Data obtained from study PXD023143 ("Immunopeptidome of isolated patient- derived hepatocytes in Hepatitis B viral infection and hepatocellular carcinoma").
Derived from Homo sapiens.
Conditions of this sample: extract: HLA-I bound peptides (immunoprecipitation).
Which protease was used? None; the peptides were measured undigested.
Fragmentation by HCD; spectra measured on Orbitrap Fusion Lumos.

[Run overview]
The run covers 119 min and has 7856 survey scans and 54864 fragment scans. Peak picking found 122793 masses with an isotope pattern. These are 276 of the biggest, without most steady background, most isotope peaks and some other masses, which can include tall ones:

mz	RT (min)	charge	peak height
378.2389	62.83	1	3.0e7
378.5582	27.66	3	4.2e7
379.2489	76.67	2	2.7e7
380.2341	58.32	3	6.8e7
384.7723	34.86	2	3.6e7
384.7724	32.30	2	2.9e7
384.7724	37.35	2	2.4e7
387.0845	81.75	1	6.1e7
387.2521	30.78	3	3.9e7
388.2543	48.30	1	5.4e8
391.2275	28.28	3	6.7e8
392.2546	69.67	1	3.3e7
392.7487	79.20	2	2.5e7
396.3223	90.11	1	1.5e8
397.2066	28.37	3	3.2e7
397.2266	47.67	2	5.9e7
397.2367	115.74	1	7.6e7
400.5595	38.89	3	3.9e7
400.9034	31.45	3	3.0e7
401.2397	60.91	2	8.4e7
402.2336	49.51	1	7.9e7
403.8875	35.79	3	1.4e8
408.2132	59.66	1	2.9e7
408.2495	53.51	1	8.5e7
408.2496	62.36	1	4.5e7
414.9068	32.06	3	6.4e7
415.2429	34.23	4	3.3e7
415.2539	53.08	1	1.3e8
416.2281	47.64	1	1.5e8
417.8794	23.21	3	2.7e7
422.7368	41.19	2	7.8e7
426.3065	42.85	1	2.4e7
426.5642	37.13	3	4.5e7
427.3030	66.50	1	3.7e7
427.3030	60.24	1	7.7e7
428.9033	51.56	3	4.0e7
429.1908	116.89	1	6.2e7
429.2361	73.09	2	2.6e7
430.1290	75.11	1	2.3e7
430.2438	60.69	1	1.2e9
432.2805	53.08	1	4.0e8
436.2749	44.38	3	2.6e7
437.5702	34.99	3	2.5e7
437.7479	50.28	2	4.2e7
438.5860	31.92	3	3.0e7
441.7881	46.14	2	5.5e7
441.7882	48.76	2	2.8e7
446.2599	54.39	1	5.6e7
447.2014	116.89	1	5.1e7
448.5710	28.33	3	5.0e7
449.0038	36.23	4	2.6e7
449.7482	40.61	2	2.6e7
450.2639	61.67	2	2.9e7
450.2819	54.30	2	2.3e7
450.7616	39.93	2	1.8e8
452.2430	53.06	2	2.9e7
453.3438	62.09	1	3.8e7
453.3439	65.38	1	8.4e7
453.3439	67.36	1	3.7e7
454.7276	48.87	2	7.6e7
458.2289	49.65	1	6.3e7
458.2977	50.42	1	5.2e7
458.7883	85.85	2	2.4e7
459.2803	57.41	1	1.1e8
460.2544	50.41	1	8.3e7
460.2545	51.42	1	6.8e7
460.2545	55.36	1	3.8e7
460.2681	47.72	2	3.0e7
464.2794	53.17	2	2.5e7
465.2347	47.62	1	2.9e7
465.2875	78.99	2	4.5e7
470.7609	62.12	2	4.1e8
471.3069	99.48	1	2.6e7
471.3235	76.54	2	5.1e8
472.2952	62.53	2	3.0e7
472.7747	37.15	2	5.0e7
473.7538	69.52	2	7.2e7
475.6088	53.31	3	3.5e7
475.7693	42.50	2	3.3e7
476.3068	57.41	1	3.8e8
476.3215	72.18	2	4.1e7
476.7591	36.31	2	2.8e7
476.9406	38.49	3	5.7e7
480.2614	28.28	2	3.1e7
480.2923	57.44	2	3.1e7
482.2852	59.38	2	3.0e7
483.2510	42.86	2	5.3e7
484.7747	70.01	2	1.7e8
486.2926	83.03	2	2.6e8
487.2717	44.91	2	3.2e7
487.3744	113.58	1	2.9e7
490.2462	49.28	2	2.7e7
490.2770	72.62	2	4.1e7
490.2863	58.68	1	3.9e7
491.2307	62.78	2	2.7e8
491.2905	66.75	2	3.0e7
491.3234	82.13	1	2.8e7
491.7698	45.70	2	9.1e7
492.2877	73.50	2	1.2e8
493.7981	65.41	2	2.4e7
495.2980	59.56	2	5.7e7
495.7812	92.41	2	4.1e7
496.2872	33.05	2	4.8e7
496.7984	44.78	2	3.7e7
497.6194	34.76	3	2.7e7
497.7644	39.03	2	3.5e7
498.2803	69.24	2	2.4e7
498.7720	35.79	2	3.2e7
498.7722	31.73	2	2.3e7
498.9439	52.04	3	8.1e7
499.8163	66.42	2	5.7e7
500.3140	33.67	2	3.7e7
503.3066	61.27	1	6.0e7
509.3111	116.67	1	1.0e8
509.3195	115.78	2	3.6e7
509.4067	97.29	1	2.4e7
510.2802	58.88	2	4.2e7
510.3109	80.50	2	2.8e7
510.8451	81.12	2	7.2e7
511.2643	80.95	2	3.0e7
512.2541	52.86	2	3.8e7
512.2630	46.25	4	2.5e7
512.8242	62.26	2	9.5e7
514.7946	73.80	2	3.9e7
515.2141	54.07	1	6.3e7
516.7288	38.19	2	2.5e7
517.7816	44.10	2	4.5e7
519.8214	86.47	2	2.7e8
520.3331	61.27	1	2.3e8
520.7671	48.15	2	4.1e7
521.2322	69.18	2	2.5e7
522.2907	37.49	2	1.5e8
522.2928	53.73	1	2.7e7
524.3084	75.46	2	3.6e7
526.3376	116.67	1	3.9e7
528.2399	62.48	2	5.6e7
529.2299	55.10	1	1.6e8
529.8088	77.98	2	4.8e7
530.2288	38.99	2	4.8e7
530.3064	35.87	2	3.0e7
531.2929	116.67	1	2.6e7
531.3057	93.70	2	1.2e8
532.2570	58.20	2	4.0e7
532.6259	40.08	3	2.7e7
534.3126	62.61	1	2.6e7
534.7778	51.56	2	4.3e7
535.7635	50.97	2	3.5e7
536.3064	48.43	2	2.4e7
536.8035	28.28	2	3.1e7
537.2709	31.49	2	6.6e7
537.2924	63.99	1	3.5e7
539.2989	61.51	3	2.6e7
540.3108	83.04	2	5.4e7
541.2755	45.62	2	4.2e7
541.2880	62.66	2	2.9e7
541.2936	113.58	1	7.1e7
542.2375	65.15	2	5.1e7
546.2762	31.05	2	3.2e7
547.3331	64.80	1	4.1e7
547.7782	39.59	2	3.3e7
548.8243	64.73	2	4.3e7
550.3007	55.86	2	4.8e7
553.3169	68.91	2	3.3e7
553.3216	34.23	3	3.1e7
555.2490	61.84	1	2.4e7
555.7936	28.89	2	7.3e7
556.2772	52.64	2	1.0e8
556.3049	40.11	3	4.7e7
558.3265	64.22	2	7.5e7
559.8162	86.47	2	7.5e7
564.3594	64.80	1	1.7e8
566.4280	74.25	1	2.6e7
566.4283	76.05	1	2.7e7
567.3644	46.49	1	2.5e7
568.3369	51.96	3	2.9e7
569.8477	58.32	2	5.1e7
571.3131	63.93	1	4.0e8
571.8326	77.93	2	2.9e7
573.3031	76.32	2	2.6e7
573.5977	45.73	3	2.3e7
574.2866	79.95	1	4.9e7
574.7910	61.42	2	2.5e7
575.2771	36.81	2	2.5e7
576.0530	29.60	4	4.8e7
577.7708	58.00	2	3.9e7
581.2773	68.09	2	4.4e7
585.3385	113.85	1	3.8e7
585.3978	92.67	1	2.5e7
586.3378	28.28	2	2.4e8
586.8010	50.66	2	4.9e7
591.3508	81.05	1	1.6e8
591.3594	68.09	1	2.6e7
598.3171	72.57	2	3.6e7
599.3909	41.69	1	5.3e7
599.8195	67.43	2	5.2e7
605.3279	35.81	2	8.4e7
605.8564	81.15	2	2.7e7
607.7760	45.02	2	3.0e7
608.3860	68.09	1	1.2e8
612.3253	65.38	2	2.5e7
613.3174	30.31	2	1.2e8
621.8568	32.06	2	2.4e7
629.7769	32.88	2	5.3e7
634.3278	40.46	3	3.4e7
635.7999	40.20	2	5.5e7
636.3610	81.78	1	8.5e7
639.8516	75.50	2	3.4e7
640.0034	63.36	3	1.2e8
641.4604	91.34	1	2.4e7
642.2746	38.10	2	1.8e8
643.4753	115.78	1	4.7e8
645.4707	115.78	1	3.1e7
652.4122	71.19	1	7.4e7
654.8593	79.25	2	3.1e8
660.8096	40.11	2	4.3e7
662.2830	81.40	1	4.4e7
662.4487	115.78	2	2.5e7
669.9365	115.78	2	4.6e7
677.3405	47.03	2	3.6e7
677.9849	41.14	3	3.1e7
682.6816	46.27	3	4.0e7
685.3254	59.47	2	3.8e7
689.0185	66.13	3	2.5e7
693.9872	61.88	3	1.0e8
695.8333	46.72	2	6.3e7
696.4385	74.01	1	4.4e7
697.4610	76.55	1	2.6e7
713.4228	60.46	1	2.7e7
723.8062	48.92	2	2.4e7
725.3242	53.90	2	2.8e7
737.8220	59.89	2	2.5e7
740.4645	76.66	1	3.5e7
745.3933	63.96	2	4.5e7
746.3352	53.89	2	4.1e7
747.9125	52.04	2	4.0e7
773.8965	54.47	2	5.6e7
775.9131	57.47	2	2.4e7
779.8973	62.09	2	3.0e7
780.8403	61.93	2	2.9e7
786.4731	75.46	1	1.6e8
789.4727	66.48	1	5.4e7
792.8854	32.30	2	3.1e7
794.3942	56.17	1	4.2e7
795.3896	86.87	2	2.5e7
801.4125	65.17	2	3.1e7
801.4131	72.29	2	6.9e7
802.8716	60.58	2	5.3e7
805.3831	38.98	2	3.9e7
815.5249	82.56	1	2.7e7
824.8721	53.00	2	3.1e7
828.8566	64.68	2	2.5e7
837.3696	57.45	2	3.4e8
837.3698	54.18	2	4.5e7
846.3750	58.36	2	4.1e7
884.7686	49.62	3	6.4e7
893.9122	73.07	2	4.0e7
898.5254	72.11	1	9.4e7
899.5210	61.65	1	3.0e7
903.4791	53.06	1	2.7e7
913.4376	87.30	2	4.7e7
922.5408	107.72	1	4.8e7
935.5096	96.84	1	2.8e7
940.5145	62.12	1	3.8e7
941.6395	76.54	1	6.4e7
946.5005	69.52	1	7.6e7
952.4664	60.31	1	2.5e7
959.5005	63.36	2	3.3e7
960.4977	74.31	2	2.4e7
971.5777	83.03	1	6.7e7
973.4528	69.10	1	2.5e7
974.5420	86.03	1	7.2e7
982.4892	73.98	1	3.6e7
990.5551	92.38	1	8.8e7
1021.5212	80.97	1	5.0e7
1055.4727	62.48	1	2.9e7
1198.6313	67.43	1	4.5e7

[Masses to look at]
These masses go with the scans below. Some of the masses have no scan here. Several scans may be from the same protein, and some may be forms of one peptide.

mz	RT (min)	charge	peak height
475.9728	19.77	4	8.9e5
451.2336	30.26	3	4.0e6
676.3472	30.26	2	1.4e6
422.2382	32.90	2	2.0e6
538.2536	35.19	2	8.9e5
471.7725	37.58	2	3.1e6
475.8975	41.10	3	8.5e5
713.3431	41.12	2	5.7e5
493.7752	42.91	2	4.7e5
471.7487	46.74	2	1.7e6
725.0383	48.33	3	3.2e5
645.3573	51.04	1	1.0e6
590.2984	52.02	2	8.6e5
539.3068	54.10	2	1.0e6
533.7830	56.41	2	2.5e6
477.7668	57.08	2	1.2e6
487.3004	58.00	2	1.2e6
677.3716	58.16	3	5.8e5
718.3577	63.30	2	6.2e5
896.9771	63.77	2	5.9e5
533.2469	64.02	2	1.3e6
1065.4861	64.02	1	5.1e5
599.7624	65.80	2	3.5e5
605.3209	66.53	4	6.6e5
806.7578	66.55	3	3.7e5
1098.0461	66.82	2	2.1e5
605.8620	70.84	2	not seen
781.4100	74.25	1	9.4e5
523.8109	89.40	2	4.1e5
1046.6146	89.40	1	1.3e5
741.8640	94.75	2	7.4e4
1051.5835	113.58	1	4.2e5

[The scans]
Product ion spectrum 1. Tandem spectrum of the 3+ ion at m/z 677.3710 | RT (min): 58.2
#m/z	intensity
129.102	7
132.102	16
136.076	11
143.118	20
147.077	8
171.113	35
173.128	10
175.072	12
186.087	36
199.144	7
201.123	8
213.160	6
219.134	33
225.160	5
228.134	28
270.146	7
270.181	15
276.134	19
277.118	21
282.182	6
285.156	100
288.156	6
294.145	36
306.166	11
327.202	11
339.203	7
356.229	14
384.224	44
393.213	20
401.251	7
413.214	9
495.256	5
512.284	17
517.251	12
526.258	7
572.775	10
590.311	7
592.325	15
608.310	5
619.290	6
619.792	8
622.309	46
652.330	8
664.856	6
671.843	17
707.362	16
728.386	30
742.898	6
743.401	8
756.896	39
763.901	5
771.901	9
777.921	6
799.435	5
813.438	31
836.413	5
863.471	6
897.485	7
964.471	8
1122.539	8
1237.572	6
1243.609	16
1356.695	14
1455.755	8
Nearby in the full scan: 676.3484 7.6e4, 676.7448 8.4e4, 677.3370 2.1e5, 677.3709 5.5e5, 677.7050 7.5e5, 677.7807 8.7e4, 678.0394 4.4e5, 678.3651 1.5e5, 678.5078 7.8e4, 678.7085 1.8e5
Suggested sequence: AVVPEM[+15.9949]EKRGGGSVVIVSSI
Certainty: 0.90
Not ruled out: none
From: Dehydrogenase/reductase SDR family member 4 (DHRS4, Q9BTZ2) (or a close relative)
Peak labels: 132.10 = y1 +I, 219.13 = y2 +S, 306.17 = y3 +S, 171.11 = b2 +AV, 270.18 = b3 +V, 707.36 = b14(2+), 756.90 = b15(2+) +V, 813.44 = b16(2+) +I, 201.12 = y2-H2O, 288.16 = y3-H2O, 897.49 = b18-H2O(2+), 143.12 = a2

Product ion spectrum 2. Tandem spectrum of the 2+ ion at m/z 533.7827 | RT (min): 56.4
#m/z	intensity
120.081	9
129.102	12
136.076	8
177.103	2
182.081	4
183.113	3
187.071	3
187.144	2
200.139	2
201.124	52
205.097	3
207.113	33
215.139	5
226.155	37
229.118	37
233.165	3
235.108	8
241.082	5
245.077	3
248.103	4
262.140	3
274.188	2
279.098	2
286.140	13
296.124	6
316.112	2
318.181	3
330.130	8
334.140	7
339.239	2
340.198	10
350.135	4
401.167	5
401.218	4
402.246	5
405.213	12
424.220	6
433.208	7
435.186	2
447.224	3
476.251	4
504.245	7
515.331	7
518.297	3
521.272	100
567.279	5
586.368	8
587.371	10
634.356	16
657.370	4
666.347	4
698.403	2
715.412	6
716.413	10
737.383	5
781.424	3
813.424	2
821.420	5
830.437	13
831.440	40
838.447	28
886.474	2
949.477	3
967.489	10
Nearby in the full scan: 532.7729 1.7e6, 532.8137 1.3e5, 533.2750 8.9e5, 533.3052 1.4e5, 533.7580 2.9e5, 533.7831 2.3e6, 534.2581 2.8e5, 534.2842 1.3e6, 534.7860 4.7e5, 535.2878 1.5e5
Suggested sequence: VEGFIPKNY
Certainty: 0.99
Not ruled out: none
From: GRB2-related adapter protein (GRAP, Q13588) (or a close relative)
Peak labels: 182.08 = y1 +Y, 296.12 = y2 +N, 424.22 = y3 +K, 521.27 = y4 +P, 634.36 = y5 +I, 781.42 = y6 +F, 838.45 = y7 +G, 967.49 = y8 +E, 229.12 = b2 +VE, 286.14 = b3 +G, 433.21 = b4 +F, 279.10 = y2-NH3, 504.25 = y4-NH3, 821.42 = y7-NH3, 949.48 = y8-H2O, 201.12 = a2, 405.21 = a4, 177.10 = internal GF-CO, 187.07 = internal EG, 205.10 = internal GF, 226.16 = internal PK, 318.18 = internal GFI, 334.14 = internal EGF, 339.24 = internal IPK, 340.20 = internal PKN, 447.22 = internal EGFI, 120.08 = F immonium, 136.08 = Y immonium

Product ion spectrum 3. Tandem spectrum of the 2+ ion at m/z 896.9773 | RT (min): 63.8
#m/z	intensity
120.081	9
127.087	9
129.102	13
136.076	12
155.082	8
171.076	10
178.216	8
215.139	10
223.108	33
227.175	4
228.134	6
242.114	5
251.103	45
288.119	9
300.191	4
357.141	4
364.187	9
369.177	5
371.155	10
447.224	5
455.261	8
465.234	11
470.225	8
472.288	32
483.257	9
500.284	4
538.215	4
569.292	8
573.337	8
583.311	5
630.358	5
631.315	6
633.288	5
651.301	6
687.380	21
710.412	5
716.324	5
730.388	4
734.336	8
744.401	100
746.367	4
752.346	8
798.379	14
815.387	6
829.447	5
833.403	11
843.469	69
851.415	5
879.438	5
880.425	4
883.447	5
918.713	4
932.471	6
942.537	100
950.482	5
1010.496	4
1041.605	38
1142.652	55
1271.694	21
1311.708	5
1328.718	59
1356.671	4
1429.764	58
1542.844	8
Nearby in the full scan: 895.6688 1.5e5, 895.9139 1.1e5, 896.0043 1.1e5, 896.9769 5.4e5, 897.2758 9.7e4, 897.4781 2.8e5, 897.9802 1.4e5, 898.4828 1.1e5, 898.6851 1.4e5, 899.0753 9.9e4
Suggested sequence: SYITGETVVVGGGTPSRL
Certainty: 0.99
Not ruled out: none
From: Dehydrogenase/reductase SDR family member 4 (DHRS4, Q9BTZ2)
Peak labels: 472.29 = y4, 573.34 = y5 +T, 630.36 = y6 +G, 687.38 = y7 +G, 744.40 = y8 +G, 843.47 = y9 +V, 942.54 = y10 +V, 1041.61 = y11 +V, 1142.65 = y12 +T, 1271.69 = y13 +E, 1328.72 = y14 +G, 1429.76 = y15 +T, 1542.84 = y16 +I, 251.10 = b2 +SY, 364.19 = b3 +I, 465.23 = b4 +T, 651.30 = b6 +GE, 752.35 = b7 +T, 851.42 = b8 +V, 950.48 = b9 +V, 455.26 = y4-NH3, 447.22 = b4-H2O, 633.29 = b6-H2O, 734.34 = b7-H2O, 833.40 = b8-H2O, 932.47 = b9-H2O, 223.11 = a2, 215.14 = internal IT, 288.12 = internal TGE, 300.19 = internal TVV, 136.08 = Y immonium

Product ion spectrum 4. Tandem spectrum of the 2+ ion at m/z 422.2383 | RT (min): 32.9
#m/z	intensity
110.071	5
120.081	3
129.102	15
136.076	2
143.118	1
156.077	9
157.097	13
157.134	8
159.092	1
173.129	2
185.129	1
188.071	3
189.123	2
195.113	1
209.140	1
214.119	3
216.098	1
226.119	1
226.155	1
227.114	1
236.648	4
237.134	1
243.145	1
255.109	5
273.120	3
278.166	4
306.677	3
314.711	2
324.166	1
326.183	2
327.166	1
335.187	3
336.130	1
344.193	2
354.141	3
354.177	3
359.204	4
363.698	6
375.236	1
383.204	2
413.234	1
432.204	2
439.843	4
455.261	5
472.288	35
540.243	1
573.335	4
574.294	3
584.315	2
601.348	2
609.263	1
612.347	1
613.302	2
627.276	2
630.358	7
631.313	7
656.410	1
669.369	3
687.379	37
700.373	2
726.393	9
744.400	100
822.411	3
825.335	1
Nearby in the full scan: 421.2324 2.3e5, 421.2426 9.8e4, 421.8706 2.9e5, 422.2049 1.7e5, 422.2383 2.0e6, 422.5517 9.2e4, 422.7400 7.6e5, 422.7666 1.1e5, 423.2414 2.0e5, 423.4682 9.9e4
Compared with scan 3, this peptide measures about 949.48 Da lighter. Recurring here: that scan's y4, y5, y6, y7 and y8.
Suggested sequence: VGGGTPSRL
Certainty: 0.99
Not ruled out: none
From: Dehydrogenase/reductase SDR family member 4 (DHRS4, Q9BTZ2) (or a close relative)
Peak labels: 375.24 = y3 +SRL, 472.29 = y4 +P, 236.65 = y4(2+), 573.34 = y5 +T, 630.36 = y6 +G, 687.38 = y7 +G, 344.19 = y7(2+), 744.40 = y8 +G, 157.10 = b2 +VG, 214.12 = b3 +G, 455.26 = y4-NH3, 278.17 = y5-H2O(2+), 612.35 = y6-H2O, 306.68 = y6-H2O(2+), 669.37 = y7-H2O, 335.19 = y7-H2O(2+), 726.39 = y8-H2O, 363.70 = y8-H2O(2+), 354.18 = b5-H2O, 129.10 = a2, 413.23 = prec-H2O(2+), 216.10 = internal GGT, 273.12 = internal GGGT

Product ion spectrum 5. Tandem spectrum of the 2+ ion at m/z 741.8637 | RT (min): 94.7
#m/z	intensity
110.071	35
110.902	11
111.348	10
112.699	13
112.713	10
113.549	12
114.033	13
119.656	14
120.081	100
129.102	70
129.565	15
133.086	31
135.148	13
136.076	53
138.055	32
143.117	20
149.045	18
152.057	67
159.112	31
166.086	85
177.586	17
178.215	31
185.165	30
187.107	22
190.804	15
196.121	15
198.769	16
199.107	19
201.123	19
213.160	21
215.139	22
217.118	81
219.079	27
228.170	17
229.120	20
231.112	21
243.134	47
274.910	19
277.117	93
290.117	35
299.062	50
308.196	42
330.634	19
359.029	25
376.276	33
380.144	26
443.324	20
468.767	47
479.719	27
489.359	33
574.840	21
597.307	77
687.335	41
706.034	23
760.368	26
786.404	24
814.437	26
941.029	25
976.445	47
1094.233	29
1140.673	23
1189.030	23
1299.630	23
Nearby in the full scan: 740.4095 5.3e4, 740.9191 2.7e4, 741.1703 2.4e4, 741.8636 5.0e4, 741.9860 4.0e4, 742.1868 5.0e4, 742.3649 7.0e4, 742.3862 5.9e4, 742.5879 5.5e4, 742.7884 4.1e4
Suggested sequence: AM[+15.9949]APPIYTDVLEF
Certainty: 0.99
Not ruled out: none
From: Cytochrome c1, heme protein, mitochondrial (CYC1, P08574)
Peak labels: 166.09 = y1 +F, 219.08 = b2 +AM[+15.9949], 290.12 = b3 +A, 597.31 = b6 +PPI, 760.37 = b7 +Y, 976.45 = b9 +TD, 277.12 = y2-H2O, 1299.63 = b12-H2O, 308.20 = internal PPI, 380.14 = internal YTD, 687.34 = internal PPIYTD, 120.08 = F immonium, 136.08 = Y immonium

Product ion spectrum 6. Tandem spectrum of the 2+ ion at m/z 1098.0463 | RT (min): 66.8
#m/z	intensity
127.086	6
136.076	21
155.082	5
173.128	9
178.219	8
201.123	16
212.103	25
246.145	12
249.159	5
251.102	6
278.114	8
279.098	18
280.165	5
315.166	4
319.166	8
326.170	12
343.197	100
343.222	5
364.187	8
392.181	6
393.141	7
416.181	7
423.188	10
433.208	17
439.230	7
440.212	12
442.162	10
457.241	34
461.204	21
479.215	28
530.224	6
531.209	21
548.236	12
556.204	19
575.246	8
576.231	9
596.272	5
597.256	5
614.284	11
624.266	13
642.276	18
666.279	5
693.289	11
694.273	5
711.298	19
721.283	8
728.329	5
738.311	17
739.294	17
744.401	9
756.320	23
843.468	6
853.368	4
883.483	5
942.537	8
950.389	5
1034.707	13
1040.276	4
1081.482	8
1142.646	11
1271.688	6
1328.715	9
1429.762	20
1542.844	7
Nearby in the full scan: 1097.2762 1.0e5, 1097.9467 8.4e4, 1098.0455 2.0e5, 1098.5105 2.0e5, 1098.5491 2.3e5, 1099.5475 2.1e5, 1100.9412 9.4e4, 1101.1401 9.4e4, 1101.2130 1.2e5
Compared with scan 3, the neutral mass is about 402.14 Da heavier. The peaks in common include that scan's y8, y9, y10, y12, y13, y14, y15 and y16.
Suggested sequence: SEDASYITGETVVVGGGTPSRL
Certainty: 0.90
Not ruled out: none
From: Dehydrogenase/reductase SDR family member 4 (DHRS4, Q9BTZ2)
Peak labels: 744.40 = y8, 843.47 = y9 +V, 942.54 = y10 +V, 1142.65 = y12 +TV, 1271.69 = y13 +E, 1328.72 = y14 +G, 1429.76 = y15 +T, 1542.84 = y16 +I, 136.08 = Y immonium
Probable second peptide in the scan: SLYDYNPNL (1+, m/z 1098.51): 201.12 = b2, 246.15 = y2, 343.20 = y3, 364.19 = b3, 457.24 = y4, 479.22 = b4, 642.28 = b5, 756.32 = b6, 853.37 = b7

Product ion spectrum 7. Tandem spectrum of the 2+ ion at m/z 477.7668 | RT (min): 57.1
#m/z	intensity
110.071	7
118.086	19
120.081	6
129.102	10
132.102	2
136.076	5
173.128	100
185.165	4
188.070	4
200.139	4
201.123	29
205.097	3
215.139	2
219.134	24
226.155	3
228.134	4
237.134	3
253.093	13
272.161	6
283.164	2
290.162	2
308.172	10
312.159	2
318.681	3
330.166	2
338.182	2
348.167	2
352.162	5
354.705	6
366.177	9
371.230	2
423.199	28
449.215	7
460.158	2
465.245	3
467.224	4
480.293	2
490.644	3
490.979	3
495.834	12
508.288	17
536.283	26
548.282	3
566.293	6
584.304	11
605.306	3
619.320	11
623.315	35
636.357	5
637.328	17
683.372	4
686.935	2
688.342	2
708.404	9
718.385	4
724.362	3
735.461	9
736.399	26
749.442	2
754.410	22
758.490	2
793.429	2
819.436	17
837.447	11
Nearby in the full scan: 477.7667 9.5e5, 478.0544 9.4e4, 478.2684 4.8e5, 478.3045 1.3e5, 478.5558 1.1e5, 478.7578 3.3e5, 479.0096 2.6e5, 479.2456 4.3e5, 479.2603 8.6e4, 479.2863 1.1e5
Suggested sequence: SLHEVGLSL
Certainty: 0.99
Not ruled out: none
From: PR domain zinc finger protein 4 (PRDM4, Q9UKN5)
Peak labels: 132.10 = y1 +L, 219.13 = y2 +S, 754.41 = y7, 201.12 = b2 +SL, 338.18 = b3 +H, 467.22 = b4 +E, 566.29 = b5 +V, 623.32 = b6 +G, 312.16 = b6(2+), 736.40 = b7 +L, 371.23 = y4-H2O, 449.22 = b4-H2O, 548.28 = b5-H2O, 605.31 = b6-H2O, 718.39 = b7-H2O, 173.13 = a2, 708.40 = a7, 348.17 = internal HEV-H2O, 366.18 = internal HEV, 423.20 = internal HEVG, 110.07 = H immonium

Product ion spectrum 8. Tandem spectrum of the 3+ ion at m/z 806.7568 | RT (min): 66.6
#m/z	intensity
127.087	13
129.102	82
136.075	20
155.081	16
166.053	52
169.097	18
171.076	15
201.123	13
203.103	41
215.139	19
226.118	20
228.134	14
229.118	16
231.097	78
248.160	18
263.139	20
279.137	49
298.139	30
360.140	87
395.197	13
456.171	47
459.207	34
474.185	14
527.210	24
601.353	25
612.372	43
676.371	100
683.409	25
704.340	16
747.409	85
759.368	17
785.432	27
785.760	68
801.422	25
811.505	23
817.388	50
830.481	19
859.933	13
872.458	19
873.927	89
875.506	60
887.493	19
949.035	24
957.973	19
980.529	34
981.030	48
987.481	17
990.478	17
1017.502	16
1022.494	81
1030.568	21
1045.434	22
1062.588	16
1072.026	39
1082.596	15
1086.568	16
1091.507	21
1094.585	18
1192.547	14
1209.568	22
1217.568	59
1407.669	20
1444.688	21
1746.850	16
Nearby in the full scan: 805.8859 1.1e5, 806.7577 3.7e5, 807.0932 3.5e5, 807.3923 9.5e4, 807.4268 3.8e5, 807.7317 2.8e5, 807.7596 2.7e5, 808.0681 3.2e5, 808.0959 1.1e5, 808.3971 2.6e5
Suggested sequence: TEEVWDKTLDINVKAPALM[+15.9949]TK
Certainty: 0.99
Not ruled out: none
From: Dehydrogenase/reductase SDR family member 4 (DHRS4, Q9BTZ2) (or a close relative)
Peak labels: 248.16 = y2 +TK, 395.20 = y3 +M[+15.9949], 676.37 = y6 +PAL, 747.41 = y7 +A, 875.51 = y8 +K, 601.35 = y11(2+) +INV, 887.49 = y16(2+), 980.53 = y17(2+) +W, 1094.59 = y19(2+) +EV, 231.10 = b2 +TE, 360.14 = b3 +E, 459.21 = b4 +V, 1217.57 = b10, 1444.69 = b12 +IN, 129.10 = y1-H2O, 612.37 = y6-CH4SO, 683.41 = y7-CH4SO, 811.51 = y8-CH4SO, 1062.59 = y19-CH4SO(2+), 203.10 = a2, 981.03 = y17(2+) 13C

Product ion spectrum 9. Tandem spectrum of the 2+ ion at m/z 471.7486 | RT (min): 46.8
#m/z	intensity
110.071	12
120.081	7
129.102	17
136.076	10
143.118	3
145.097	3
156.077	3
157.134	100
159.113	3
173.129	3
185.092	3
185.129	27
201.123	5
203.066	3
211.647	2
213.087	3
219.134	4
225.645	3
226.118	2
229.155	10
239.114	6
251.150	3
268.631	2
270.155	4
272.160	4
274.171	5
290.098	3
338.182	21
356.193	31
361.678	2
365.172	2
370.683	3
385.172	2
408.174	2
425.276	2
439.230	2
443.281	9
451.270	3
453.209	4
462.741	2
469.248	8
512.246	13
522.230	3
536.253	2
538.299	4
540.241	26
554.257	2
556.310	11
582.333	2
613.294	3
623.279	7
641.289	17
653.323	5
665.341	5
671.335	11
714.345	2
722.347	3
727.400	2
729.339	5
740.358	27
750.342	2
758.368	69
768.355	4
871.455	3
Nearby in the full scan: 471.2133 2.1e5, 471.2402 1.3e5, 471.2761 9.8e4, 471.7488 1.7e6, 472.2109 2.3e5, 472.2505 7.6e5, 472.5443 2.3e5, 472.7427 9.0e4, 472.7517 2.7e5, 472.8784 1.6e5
Suggested sequence: ALSDSIHTV
Certainty: 0.99
Not ruled out: none
From: PR domain zinc finger protein 4 (PRDM4, Q9UKN5)
Peak labels: 219.13 = y2 +TV, 356.19 = y3 +H, 556.31 = y5 +SI, 671.34 = y6 +D, 758.37 = y7 +S, 871.46 = y8 +L, 185.13 = b2 +AL, 272.16 = b3 +S, 201.12 = y2-H2O, 338.18 = y3-H2O, 451.27 = y4-H2O, 538.30 = y5-H2O, 653.32 = y6-H2O, 740.36 = y7-H2O, 370.68 = y7-H2O(2+), 157.13 = a2, 462.74 = prec-H2O(2+), 203.07 = internal SD, 239.11 = internal HT, 251.15 = internal IH, 290.10 = internal SDS, 439.23 = internal SIHT, 453.21 = internal DSIH, 110.07 = H immonium

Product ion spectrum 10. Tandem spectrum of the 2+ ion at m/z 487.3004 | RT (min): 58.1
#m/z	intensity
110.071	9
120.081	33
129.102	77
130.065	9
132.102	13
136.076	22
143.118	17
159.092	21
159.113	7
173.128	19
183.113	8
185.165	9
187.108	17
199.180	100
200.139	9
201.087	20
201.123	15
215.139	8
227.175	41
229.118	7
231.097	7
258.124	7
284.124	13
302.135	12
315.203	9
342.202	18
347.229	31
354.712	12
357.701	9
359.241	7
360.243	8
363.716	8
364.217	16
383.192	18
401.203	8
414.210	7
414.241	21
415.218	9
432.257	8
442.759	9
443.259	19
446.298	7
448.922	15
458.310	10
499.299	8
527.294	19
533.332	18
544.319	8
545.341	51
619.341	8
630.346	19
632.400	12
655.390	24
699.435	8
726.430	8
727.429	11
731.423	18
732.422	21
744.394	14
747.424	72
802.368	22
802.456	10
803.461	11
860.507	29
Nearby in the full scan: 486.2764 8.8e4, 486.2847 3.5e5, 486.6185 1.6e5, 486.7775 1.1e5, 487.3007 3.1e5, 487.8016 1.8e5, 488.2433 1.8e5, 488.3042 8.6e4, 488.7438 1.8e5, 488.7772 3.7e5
Suggested sequence: ILDVSVKTV
Certainty: 0.99
Not ruled out: none
From: Toll-like receptor 1 (TLR1, Q15399)
Peak labels: 347.23 = y3 +KTV, 446.30 = y4 +V, 533.33 = y5 +S, 632.40 = y6 +V, 747.42 = y7 +D, 860.51 = y8 +L, 227.18 = b2 +IL, 342.20 = b3 +D, 201.12 = y2-H2O, 215.14 = y4-NH3(2+), 199.18 = a2, 284.12 = internal DVS-H2O, 302.14 = internal DVS, 315.20 = internal SVK, 401.20 = internal DVSV, 415.22 = internal LDVS

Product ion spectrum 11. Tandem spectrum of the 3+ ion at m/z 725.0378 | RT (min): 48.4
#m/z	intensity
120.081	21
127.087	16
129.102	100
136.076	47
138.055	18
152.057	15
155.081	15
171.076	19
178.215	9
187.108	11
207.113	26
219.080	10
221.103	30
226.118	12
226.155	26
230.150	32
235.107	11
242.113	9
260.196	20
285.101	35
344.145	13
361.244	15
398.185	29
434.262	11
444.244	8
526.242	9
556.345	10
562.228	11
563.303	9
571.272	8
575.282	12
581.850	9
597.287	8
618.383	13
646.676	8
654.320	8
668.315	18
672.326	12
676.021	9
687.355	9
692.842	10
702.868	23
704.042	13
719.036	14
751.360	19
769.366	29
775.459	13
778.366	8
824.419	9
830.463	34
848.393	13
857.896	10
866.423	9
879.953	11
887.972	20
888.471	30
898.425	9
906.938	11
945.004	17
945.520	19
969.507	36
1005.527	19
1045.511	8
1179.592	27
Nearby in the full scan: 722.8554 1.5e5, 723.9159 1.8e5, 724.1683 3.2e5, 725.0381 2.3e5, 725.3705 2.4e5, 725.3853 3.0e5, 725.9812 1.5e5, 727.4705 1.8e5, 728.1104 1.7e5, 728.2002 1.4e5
Suggested sequence: M[+15.9949]HLQAATPKGYEPDASVTKL
Certainty: 0.99
Not ruled out: none
From: Ornithine transcarbamylase, mitochondrial (OTC, P00480)
Peak labels: 260.20 = y2 +KL, 361.24 = y3 +T, 618.38 = y6 +ASV, 830.46 = y8 +PD, 1179.59 = y11 +GYE, 702.87 = y13(2+) +PK, 824.42 = y16(2+) +AAT, 888.47 = y17(2+) +Q, 945.00 = y18(2+) +L, 676.02 = y19(3+) +H, 285.10 = b2 +M[+15.9949]H, 398.19 = b3 +L, 526.24 = b4 +Q, 597.29 = b5 +A, 668.32 = b6 +A, 769.37 = b7 +T, 866.42 = b8 +P, 672.33 = b12(2+), 778.37 = b14(2+) +PD, 906.94 = b17(2+) +ASV, 879.95 = y17-NH3(2+), 221.10 = b2-CH4SO, 751.36 = b7-H2O, 848.39 = b8-H2O, 898.43 = b17-NH3(2+), 719.04 = prec-H2O(3+), 187.11 = internal SV, 226.16 = internal PK, 230.15 = internal TK, 571.27 = internal PDASVT, 575.28 = internal PKGYE, 136.08 = Y immonium
Probable second peptide in the scan: AM[+15.9949]TNQILVEKSVT (2+, m/z 725.39): 219.08 = b2, 434.26 = y4, 562.23 = b5, 563.30 = y5, 775.46 = y7

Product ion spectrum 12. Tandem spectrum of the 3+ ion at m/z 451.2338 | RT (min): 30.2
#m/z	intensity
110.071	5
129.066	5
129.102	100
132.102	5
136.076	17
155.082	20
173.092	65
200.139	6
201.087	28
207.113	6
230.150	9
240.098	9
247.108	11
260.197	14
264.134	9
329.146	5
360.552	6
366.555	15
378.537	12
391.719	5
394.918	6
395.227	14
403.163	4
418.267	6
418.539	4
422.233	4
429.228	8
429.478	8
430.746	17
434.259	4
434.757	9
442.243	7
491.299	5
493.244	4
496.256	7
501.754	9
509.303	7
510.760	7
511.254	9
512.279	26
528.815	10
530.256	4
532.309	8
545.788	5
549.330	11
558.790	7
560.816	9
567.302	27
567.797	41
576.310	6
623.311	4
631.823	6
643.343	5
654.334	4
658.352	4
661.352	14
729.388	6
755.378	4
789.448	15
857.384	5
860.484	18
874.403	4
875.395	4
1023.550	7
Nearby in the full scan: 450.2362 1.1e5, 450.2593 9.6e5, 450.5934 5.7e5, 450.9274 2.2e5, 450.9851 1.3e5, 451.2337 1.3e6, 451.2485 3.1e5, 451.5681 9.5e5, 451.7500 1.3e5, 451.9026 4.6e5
Suggested sequence: AEQYAKENGTKL
Certainty: 0.99
Not ruled out: none
From: Ornithine transcarbamylase, mitochondrial (OTC, P00480)
Peak labels: 132.10 = y1 +L, 260.20 = y2 +K, 418.27 = y4 +GT, 532.31 = y5 +N, 661.35 = y6 +E, 789.45 = y7 +K, 395.23 = y7(2+), 860.48 = y8 +A, 430.75 = y8(2+), 1023.55 = y9 +Y, 512.28 = y9(2+), 576.31 = y10(2+) +Q, 201.09 = b2 +AE, 329.15 = b3 +Q, 643.34 = y6-H2O, 422.23 = y8-NH3(2+), 567.30 = y10-H2O(2+), 567.80 = y10-NH3(2+), 631.82 = y11-H2O(2+), 173.09 = a2, 200.14 = internal AK, 230.15 = internal TK, 136.08 = Y immonium

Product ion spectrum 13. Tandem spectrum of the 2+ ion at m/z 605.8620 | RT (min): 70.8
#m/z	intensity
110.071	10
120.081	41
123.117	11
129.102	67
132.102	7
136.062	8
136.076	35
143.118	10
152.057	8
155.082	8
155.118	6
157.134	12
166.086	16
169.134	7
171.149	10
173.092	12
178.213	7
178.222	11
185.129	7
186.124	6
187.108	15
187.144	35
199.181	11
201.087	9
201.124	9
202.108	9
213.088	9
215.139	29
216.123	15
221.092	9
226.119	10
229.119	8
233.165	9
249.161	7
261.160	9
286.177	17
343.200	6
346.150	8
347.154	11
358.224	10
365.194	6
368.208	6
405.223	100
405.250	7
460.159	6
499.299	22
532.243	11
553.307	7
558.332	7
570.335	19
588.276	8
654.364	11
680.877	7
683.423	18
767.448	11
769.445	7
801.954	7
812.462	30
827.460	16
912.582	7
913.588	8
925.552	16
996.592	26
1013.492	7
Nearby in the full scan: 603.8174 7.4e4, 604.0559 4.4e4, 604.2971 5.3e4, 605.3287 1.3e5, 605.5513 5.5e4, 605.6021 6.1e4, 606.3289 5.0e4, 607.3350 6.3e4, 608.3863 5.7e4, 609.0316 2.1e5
Suggested sequence: TLAIELAPRNI
Certainty: 0.99
Not ruled out: none
From: Dehydrogenase/reductase SDR family member 4 (DHRS4, Q9BTZ2) (or a close relative)
Peak labels: 132.10 = y1 +I, 499.30 = y4 +PRN, 570.34 = y5 +A, 683.42 = y6 +L, 812.46 = y7 +E, 925.55 = y8 +I, 996.59 = y9 +A, 215.14 = b2 +TL, 286.18 = b3 +A, 229.12 = y2-NH3, 553.31 = y5-NH3, 187.14 = a2

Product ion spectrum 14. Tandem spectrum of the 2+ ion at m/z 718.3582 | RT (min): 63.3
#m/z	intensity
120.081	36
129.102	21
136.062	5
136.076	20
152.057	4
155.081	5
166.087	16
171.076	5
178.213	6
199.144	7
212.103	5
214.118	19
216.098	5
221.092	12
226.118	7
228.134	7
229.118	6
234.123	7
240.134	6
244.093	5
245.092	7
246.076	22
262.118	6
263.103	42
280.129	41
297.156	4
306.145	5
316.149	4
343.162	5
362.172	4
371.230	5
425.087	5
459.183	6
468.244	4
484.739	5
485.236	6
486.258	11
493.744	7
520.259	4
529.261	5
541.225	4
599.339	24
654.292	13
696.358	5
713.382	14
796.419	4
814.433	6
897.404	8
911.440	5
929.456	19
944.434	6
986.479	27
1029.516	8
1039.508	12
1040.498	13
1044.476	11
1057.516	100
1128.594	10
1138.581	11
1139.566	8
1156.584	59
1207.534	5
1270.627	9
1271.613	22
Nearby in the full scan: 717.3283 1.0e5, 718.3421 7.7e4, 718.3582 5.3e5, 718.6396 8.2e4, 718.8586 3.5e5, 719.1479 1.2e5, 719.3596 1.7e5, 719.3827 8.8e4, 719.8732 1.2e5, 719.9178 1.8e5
Suggested sequence: KELDINTDGAVNF
Certainty: 0.99
Not ruled out: none
From: Protein S100-A8 (S100A8, P05109)
Peak labels: 166.09 = y1 +F, 280.13 = y2 +N, 371.23 = b3 +KEL, 486.26 = b4 +D, 599.34 = b5 +I, 713.38 = b6 +N, 814.43 = b7 +T, 929.46 = b8 +D, 986.48 = b9 +G, 493.74 = b9(2+), 1057.52 = b10 +A, 529.26 = b10(2+), 1156.58 = b11 +V, 1270.63 = b12 +N, 262.12 = y2-H2O, 263.10 = y2-NH3, 362.17 = y3-NH3, 240.13 = b2-H2O, 468.24 = b4-H2O, 696.36 = b6-NH3, 796.42 = b7-H2O, 911.44 = b8-H2O, 484.74 = b9-H2O(2+), 1039.51 = b10-H2O, 1040.50 = b10-NH3, 520.26 = b10-H2O(2+), 1138.58 = b11-H2O, 1139.57 = b11-NH3, 1029.52 = a10, 1128.59 = a11, 214.12 = internal VN, 216.10 = internal NT, 228.13 = internal IN, 229.12 = internal LD, 244.09 = internal DGA, 343.16 = internal DIN, 120.08 = F immonium

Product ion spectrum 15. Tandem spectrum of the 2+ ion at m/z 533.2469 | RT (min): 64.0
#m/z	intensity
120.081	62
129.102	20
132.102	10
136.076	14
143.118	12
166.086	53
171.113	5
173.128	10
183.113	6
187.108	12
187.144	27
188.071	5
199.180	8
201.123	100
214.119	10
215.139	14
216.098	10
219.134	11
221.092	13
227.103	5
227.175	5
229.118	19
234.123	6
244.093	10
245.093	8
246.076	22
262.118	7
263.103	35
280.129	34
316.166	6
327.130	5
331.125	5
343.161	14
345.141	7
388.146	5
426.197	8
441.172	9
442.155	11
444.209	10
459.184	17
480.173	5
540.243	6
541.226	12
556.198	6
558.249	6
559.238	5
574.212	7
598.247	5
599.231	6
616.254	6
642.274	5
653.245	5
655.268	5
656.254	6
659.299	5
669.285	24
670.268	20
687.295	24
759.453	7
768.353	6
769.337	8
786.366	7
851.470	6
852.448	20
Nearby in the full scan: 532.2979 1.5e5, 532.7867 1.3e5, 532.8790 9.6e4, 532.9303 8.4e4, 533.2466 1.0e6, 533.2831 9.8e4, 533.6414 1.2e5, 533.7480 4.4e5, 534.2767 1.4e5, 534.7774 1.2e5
Against scan 14, this peptide measures about 370.22 Da lighter. The peaks in common include that scan's y1 and y2. Moved by the same mass: scan 14's b5 to 229.12 (b2 here), b6 to 343.16 (b3 here), b7 to 444.21 (b4 here), b8 to 559.24 (b5 here), b9 to 616.25 (b6 here).
Suggested sequence: DINTDGAVNF
Certainty: 0.99
Not ruled out: none
From: Protein S100-A8 (S100A8, P05109)
Peak labels: 166.09 = y1 +F, 280.13 = y2 +N, 229.12 = b2 +DI, 343.16 = b3 +N, 444.21 = b4 +T, 559.24 = b5 +D, 616.25 = b6 +G, 687.30 = b7 +A, 786.37 = b8 +V, 262.12 = y2-H2O, 263.10 = y2-NH3, 426.20 = b4-H2O, 541.23 = b5-H2O, 598.25 = b6-H2O, 599.23 = b6-NH3, 669.29 = b7-H2O, 670.27 = b7-NH3, 768.35 = b8-H2O, 769.34 = b8-NH3, 201.12 = a2, 659.30 = a7, 143.12 = internal AV-CO, 171.11 = internal AV, 214.12 = internal VN, 216.10 = internal NT, 244.09 = internal DGA, 331.13 = internal NTD, 345.14 = internal TDGA, 388.15 = internal NTDG, 120.08 = F immonium

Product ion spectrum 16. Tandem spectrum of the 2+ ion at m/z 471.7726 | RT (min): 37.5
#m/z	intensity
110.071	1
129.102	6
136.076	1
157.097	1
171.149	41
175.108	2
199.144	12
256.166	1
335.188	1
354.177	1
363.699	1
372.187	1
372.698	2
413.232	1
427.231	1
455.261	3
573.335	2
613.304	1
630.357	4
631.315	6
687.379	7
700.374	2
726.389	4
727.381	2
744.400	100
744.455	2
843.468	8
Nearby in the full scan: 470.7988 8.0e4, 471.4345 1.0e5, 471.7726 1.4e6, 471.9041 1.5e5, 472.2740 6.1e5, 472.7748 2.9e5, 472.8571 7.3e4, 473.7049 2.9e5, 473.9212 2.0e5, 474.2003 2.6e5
Compared with scan 4, this peptide measures about 99.07 Da heavier. Shared peaks include scan 4's y5, y6, y7 and y8. Moved by the same mass: that scan's b2 to 256.17 (b3 here).
Suggested sequence: VVGGGTPSRL
Certainty: 0.98
Not ruled out: none
From: Dehydrogenase/reductase SDR family member 4 (DHRS4, Q9BTZ2)
Peak labels: 573.34 = y5, 630.36 = y6 +G, 687.38 = y7 +G, 744.40 = y8 +G, 843.47 = y9 +V, 199.14 = b2 +VV, 256.17 = b3 +G, 455.26 = y4-NH3, 335.19 = y7-H2O(2+), 726.39 = y8-H2O, 363.70 = y8-H2O(2+), 413.23 = y9-H2O(2+), 171.15 = a2, 129.10 = internal VG-CO, 157.10 = internal VG

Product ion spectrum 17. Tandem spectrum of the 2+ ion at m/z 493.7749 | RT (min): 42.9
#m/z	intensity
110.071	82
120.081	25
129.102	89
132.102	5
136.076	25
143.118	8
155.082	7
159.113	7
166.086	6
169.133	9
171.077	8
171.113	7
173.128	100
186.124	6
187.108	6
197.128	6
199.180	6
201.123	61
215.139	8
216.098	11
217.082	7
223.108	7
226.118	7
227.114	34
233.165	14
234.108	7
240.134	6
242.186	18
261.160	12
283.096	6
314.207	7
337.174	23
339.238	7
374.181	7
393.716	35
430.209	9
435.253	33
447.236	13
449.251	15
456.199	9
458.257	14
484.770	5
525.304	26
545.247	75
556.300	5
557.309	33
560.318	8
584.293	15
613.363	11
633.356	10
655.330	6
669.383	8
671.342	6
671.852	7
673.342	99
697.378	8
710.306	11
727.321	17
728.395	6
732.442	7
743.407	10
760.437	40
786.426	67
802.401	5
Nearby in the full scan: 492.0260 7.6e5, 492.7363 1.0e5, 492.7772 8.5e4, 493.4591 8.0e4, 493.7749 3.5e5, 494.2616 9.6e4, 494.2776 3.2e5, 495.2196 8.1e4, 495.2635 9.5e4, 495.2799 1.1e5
Suggested sequence: SLIKGNFHA
Certainty: 0.99
Not ruled out: none
From: Protein S100-A8 (S100A8, P05109)
Peak labels: 227.11 = y2 +HA, 374.18 = y3 +F, 545.25 = y5 +GN, 673.34 = y6 +K, 337.17 = y6(2+), 786.43 = y7 +I, 393.72 = y7(2+), 201.12 = b2 +SL, 314.21 = b3 +I, 613.36 = b6 +KGN, 760.44 = b7 +F, 449.25 = b8(2+) +H, 743.41 = b7-NH3, 173.13 = a2, 732.44 = a7, 484.77 = prec-H2O(2+), 186.12 = internal KG, 242.19 = internal IK, 447.24 = internal KGNF, 456.20 = internal GNFH, 110.07 = H immonium, 120.08 = F immonium

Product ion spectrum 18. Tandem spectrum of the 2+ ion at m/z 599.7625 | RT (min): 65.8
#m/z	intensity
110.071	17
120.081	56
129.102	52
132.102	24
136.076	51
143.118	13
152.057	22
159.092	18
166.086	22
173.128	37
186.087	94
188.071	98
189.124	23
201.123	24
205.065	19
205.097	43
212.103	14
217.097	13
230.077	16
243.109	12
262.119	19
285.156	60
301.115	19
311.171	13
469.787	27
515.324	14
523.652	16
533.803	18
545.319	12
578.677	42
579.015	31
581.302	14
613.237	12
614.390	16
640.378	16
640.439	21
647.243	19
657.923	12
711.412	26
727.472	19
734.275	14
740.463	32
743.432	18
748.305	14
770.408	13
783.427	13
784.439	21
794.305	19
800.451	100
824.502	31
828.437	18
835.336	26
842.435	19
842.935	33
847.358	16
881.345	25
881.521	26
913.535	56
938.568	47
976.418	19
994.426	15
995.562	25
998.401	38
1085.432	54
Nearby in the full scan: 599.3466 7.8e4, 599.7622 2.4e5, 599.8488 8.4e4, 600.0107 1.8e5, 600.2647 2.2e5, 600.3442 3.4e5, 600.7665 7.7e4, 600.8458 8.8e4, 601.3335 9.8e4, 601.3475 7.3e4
Suggested sequence: ISYSGHDSFW
Certainty: 0.99
Not ruled out: none
From: Toll-like receptor 1 (TLR1, Q15399)
Peak labels: 205.10 = y1 +W, 748.31 = y6, 835.34 = y7 +S, 998.40 = y8 +Y, 1085.43 = y9 +S, 201.12 = b2 +IS, 847.36 = b8, 994.43 = b9 +F, 976.42 = b9-H2O, 173.13 = a2, 110.07 = H immonium, 120.08 = F immonium, 136.08 = Y immonium, 159.09 = W immonium

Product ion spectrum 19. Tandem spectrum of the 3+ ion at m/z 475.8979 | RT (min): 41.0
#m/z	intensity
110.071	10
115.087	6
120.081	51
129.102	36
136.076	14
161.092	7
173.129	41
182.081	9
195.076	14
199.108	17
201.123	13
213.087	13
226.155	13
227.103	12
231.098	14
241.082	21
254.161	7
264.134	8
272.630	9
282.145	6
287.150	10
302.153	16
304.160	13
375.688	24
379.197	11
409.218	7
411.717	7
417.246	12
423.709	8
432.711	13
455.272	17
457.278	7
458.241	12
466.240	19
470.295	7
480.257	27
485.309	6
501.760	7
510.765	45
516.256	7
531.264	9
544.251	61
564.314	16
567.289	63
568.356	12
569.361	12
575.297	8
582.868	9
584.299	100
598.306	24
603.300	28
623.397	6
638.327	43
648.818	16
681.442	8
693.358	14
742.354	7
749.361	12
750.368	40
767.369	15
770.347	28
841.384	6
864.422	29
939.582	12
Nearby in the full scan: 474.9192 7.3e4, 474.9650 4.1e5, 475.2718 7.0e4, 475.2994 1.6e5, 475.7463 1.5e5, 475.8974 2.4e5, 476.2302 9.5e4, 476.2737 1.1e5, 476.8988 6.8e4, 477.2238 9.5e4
Suggested sequence: EEFRPEASARAY
Certainty: 0.99
Not ruled out: none
From: Transmembrane and coiled-coil domain protein 3 (TMCC3, Q9ULS5)
Peak labels: 182.08 = y1 +Y, 409.22 = y3 +RA, 480.26 = y4 +A, 567.29 = y5 +S, 638.33 = y6 +A, 767.37 = y7 +E, 864.42 = y8 +P, 432.71 = y8(2+), 510.77 = y9(2+) +R, 584.30 = y10(2+) +F, 648.82 = y11(2+) +E, 749.36 = y7-H2O, 423.71 = y8-H2O(2+), 501.76 = y9-H2O(2+), 575.30 = y10-H2O(2+), 241.08 = b2-H2O, 544.25 = b4-H2O, 272.63 = b4-H2O(2+), 770.35 = b6-H2O, 841.38 = b7-H2O, 231.10 = a2, 199.11 = internal PE-CO, 227.10 = internal PE, 254.16 = internal RP, 120.08 = F immonium, 136.08 = Y immonium

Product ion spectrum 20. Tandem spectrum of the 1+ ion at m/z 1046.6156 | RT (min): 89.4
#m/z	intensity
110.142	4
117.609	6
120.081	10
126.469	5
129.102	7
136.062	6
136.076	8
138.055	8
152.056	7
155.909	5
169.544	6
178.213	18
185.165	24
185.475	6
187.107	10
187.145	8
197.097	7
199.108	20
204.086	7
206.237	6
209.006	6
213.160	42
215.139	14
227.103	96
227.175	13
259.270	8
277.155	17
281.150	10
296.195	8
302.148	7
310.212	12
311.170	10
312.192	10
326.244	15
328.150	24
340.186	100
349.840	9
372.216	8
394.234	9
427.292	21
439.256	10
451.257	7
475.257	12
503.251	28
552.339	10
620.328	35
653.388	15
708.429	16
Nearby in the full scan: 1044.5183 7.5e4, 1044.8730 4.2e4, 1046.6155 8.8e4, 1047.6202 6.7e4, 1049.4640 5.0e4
Suggested sequence: VLLTPEIYV
Certainty: 0.99
Not ruled out: none
From: Ubiquitin conjugation factor E4 A (UBE4A, Q14139)
Peak labels: 281.15 = y2 +YV, 394.23 = y3 +I, 620.33 = y5 +PE, 213.16 = b2 +VL, 326.24 = b3 +L, 427.29 = b4 +T, 653.39 = b6 +PE, 185.17 = a2, 312.19 = internal LTP, 328.15 = internal TPE, 340.19 = internal PEI, 503.25 = internal PEIY, 136.08 = Y immonium

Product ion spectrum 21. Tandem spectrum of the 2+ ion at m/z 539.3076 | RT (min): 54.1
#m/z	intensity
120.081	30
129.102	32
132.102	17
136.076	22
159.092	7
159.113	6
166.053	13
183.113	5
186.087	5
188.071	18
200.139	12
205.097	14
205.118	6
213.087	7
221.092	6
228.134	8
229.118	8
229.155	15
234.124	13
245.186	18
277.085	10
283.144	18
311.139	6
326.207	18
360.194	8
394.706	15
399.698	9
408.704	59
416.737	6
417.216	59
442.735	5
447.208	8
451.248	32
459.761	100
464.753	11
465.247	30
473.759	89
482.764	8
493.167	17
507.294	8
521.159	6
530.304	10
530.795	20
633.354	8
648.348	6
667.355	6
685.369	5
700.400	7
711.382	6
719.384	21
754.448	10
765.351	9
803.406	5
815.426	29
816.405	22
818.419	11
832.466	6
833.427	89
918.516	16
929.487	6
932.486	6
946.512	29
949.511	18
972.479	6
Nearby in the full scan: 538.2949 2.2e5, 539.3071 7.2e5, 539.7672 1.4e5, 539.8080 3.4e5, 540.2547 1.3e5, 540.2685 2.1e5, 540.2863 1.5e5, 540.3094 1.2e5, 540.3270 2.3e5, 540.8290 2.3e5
Suggested sequence: KSREFANLI
Certainty: 0.98
Not ruled out: none
From: Transmembrane and coiled-coil domain protein 3 (TMCC3, Q9ULS5)
Peak labels: 132.10 = y1 +I, 245.19 = y2 +L, 949.51 = y8, 648.35 = b5, 719.38 = b6 +A, 360.19 = b6(2+), 833.43 = b7 +N, 417.22 = b7(2+), 946.51 = b8 +L, 473.76 = b8(2+), 932.49 = y8-NH3, 816.41 = b7-NH3, 408.70 = b7-NH3(2+), 929.49 = b8-NH3, 464.75 = b8-H2O(2+), 465.25 = b8-NH3(2+), 918.52 = a8, 530.30 = prec-H2O(2+), 530.80 = prec-NH3(2+), 186.09 = internal AN, 200.14 = internal NL-CO, 228.13 = internal NL, 120.08 = F immonium

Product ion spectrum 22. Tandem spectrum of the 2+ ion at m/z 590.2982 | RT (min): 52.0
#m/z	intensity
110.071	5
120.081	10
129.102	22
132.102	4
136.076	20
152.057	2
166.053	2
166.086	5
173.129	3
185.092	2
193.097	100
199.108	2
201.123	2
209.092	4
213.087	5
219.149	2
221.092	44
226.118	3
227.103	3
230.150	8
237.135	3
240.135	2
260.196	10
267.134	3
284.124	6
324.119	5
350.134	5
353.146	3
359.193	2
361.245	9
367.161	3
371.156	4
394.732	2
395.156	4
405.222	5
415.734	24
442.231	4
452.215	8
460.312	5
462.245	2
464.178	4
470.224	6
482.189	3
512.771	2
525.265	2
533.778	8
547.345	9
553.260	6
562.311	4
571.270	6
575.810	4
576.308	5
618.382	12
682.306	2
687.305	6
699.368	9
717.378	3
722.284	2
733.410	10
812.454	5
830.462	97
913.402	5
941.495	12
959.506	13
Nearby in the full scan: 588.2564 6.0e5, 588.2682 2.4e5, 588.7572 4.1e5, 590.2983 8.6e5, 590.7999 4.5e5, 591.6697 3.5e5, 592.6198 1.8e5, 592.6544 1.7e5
Compared with scan 11, the neutral mass is about 993.51 Da lighter. The peaks in common include scan 11's y2, y3, y6 and y8.
Suggested sequence: GYEPDASVTKL
Certainty: 0.99
Not ruled out: none
From: Ornithine transcarbamylase, mitochondrial (OTC, P00480)
Peak labels: 132.10 = y1 +L, 260.20 = y2 +K, 361.25 = y3 +T, 460.31 = y4 +V, 547.35 = y5 +S, 618.38 = y6 +A, 733.41 = y7 +D, 830.46 = y8 +P, 415.73 = y8(2+), 959.51 = y9 +E, 221.09 = b2 +GY, 350.13 = b3 +E, 812.45 = y8-H2O, 941.50 = y9-H2O, 193.10 = a2, 173.13 = internal VT-CO, 185.09 = internal PD-CO, 199.11 = internal EP-CO, 201.12 = internal VT, 209.09 = internal EP-H2O, 213.09 = internal PD, 227.10 = internal EP, 230.15 = internal TK, 284.12 = internal PDA, 359.19 = internal ASVT, 371.16 = internal PDAS, 470.22 = internal PDASV, 571.27 = internal PDASVT, 136.08 = Y immonium

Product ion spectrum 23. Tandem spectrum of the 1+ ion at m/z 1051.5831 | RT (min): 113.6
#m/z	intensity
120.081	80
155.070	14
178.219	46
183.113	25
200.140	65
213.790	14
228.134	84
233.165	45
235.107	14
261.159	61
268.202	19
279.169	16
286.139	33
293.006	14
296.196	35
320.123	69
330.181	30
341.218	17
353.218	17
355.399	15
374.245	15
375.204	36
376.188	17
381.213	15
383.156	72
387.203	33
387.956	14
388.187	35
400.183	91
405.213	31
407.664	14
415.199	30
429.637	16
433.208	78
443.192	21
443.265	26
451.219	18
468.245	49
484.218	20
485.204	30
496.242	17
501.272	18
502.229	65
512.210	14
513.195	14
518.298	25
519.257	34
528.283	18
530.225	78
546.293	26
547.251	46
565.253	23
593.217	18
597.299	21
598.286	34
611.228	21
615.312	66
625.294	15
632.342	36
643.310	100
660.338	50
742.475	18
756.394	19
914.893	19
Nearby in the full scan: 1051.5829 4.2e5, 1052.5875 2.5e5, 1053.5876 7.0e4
Suggested sequence: NLGDFLIFL
Certainty: 0.98
Not ruled out: none
From: Ubiquitin conjugation factor E4 A (UBE4A, Q14139)
Peak labels: 279.17 = y2 +FL, 228.13 = b2 +NL, 400.18 = b4 +GD, 547.25 = b5 +F, 660.34 = b6 +L, 261.16 = y2-H2O, 374.25 = y3-H2O, 383.16 = b4-NH3, 530.23 = b5-NH3, 643.31 = b6-NH3, 756.39 = b7-NH3, 200.14 = a2, 519.26 = a5, 632.34 = a6, 286.14 = internal LGD, 320.12 = internal GDF, 376.19 = internal DFL, 433.21 = internal LGDF, 120.08 = F immonium

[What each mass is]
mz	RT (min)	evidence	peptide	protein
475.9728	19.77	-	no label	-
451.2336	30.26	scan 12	AEQYAKENGTKL	OTC
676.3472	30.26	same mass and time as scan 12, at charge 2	AEQYAKENGTKL	OTC
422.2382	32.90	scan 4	VGGGTPSRL	DHRS4 (or a close relative)
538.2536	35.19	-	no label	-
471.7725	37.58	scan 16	VVGGGTPSRL	DHRS4
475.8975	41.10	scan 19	EEFRPEASARAY	TMCC3
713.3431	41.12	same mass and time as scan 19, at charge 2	EEFRPEASARAY	TMCC3
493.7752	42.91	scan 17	SLIKGNFHA	S100A8
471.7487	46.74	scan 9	ALSDSIHTV	PRDM4
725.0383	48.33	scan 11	M[+15.9949]HLQAATPKGYEPDASVTKL	OTC
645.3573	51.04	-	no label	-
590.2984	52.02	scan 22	GYEPDASVTKL	OTC
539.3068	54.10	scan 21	KSREFANLI	TMCC3
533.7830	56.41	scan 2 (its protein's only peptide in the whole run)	VEGFIPKNY	GRAP (or a close relative) (rests on one peptide)
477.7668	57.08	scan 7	SLHEVGLSL	PRDM4
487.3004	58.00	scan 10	ILDVSVKTV	TLR1
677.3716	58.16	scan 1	AVVPEM[+15.9949]EKRGGGSVVIVSSI	DHRS4 (or a close relative)
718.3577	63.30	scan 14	KELDINTDGAVNF	S100A8
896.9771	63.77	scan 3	SYITGETVVVGGGTPSRL	DHRS4
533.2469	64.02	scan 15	DINTDGAVNF	S100A8
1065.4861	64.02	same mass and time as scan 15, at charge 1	DINTDGAVNF	S100A8
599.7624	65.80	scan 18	ISYSGHDSFW	TLR1
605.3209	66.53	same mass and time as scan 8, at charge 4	TEEVWDKTLDINVKAPALM[+15.9949]TK	DHRS4 (or a close relative)
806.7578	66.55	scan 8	TEEVWDKTLDINVKAPALM[+15.9949]TK	DHRS4 (or a close relative)
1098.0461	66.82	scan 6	SEDASYITGETVVVGGGTPSRL	DHRS4
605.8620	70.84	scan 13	TLAIELAPRNI	DHRS4 (or a close relative)
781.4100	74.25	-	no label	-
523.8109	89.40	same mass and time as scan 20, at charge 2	VLLTPEIYV	UBE4A
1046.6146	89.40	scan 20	VLLTPEIYV	UBE4A
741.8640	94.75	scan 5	AM[+15.9949]APPIYTDVLEF	CYC1
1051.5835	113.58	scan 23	NLGDFLIFL	UBE4A

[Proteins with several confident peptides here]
- Scans 1, 3, 4, 6, 8, 13 and 16: 7 peptides of Dehydrogenase/reductase SDR family member 4 (DHRS4, Q9BTZ2). These scans cover residues 130-170, 195-205 and 257-278 of its 278 residues. 4 of the peptides could also come from a close relative.
- Scans 7 and 9: 2 peptides of PR domain zinc finger protein 4 (PRDM4, Q9UKN5). These scans cover residues 284-292 and 316-324 of its 801 residues.
- Scans 10 and 18: 2 peptides of Toll-like receptor 1 (TLR1, Q15399). These scans cover residues 205-213 and 641-650 of its 786 residues.
- Scans 11, 12 and 22: 3 peptides of Ornithine transcarbamylase, mitochondrial (OTC, P00480). These scans cover residues 213-244 of its 354 residues.
- Scans 14, 15 and 17: 3 peptides of Protein S100-A8 (S100A8, P05109). These scans cover residues 20-28 and 56-68 of its 93 residues.
- Scans 19 and 21: 2 peptides of Transmembrane and coiled-coil domain protein 3 (TMCC3, Q9ULS5). These scans cover residues 202-210 and 228-239 of its 477 residues.
- Scans 20 and 23: 2 peptides of Ubiquitin conjugation factor E4 A (UBE4A, Q14139). These scans cover residues 213-221 and 631-639 of its 1066 residues.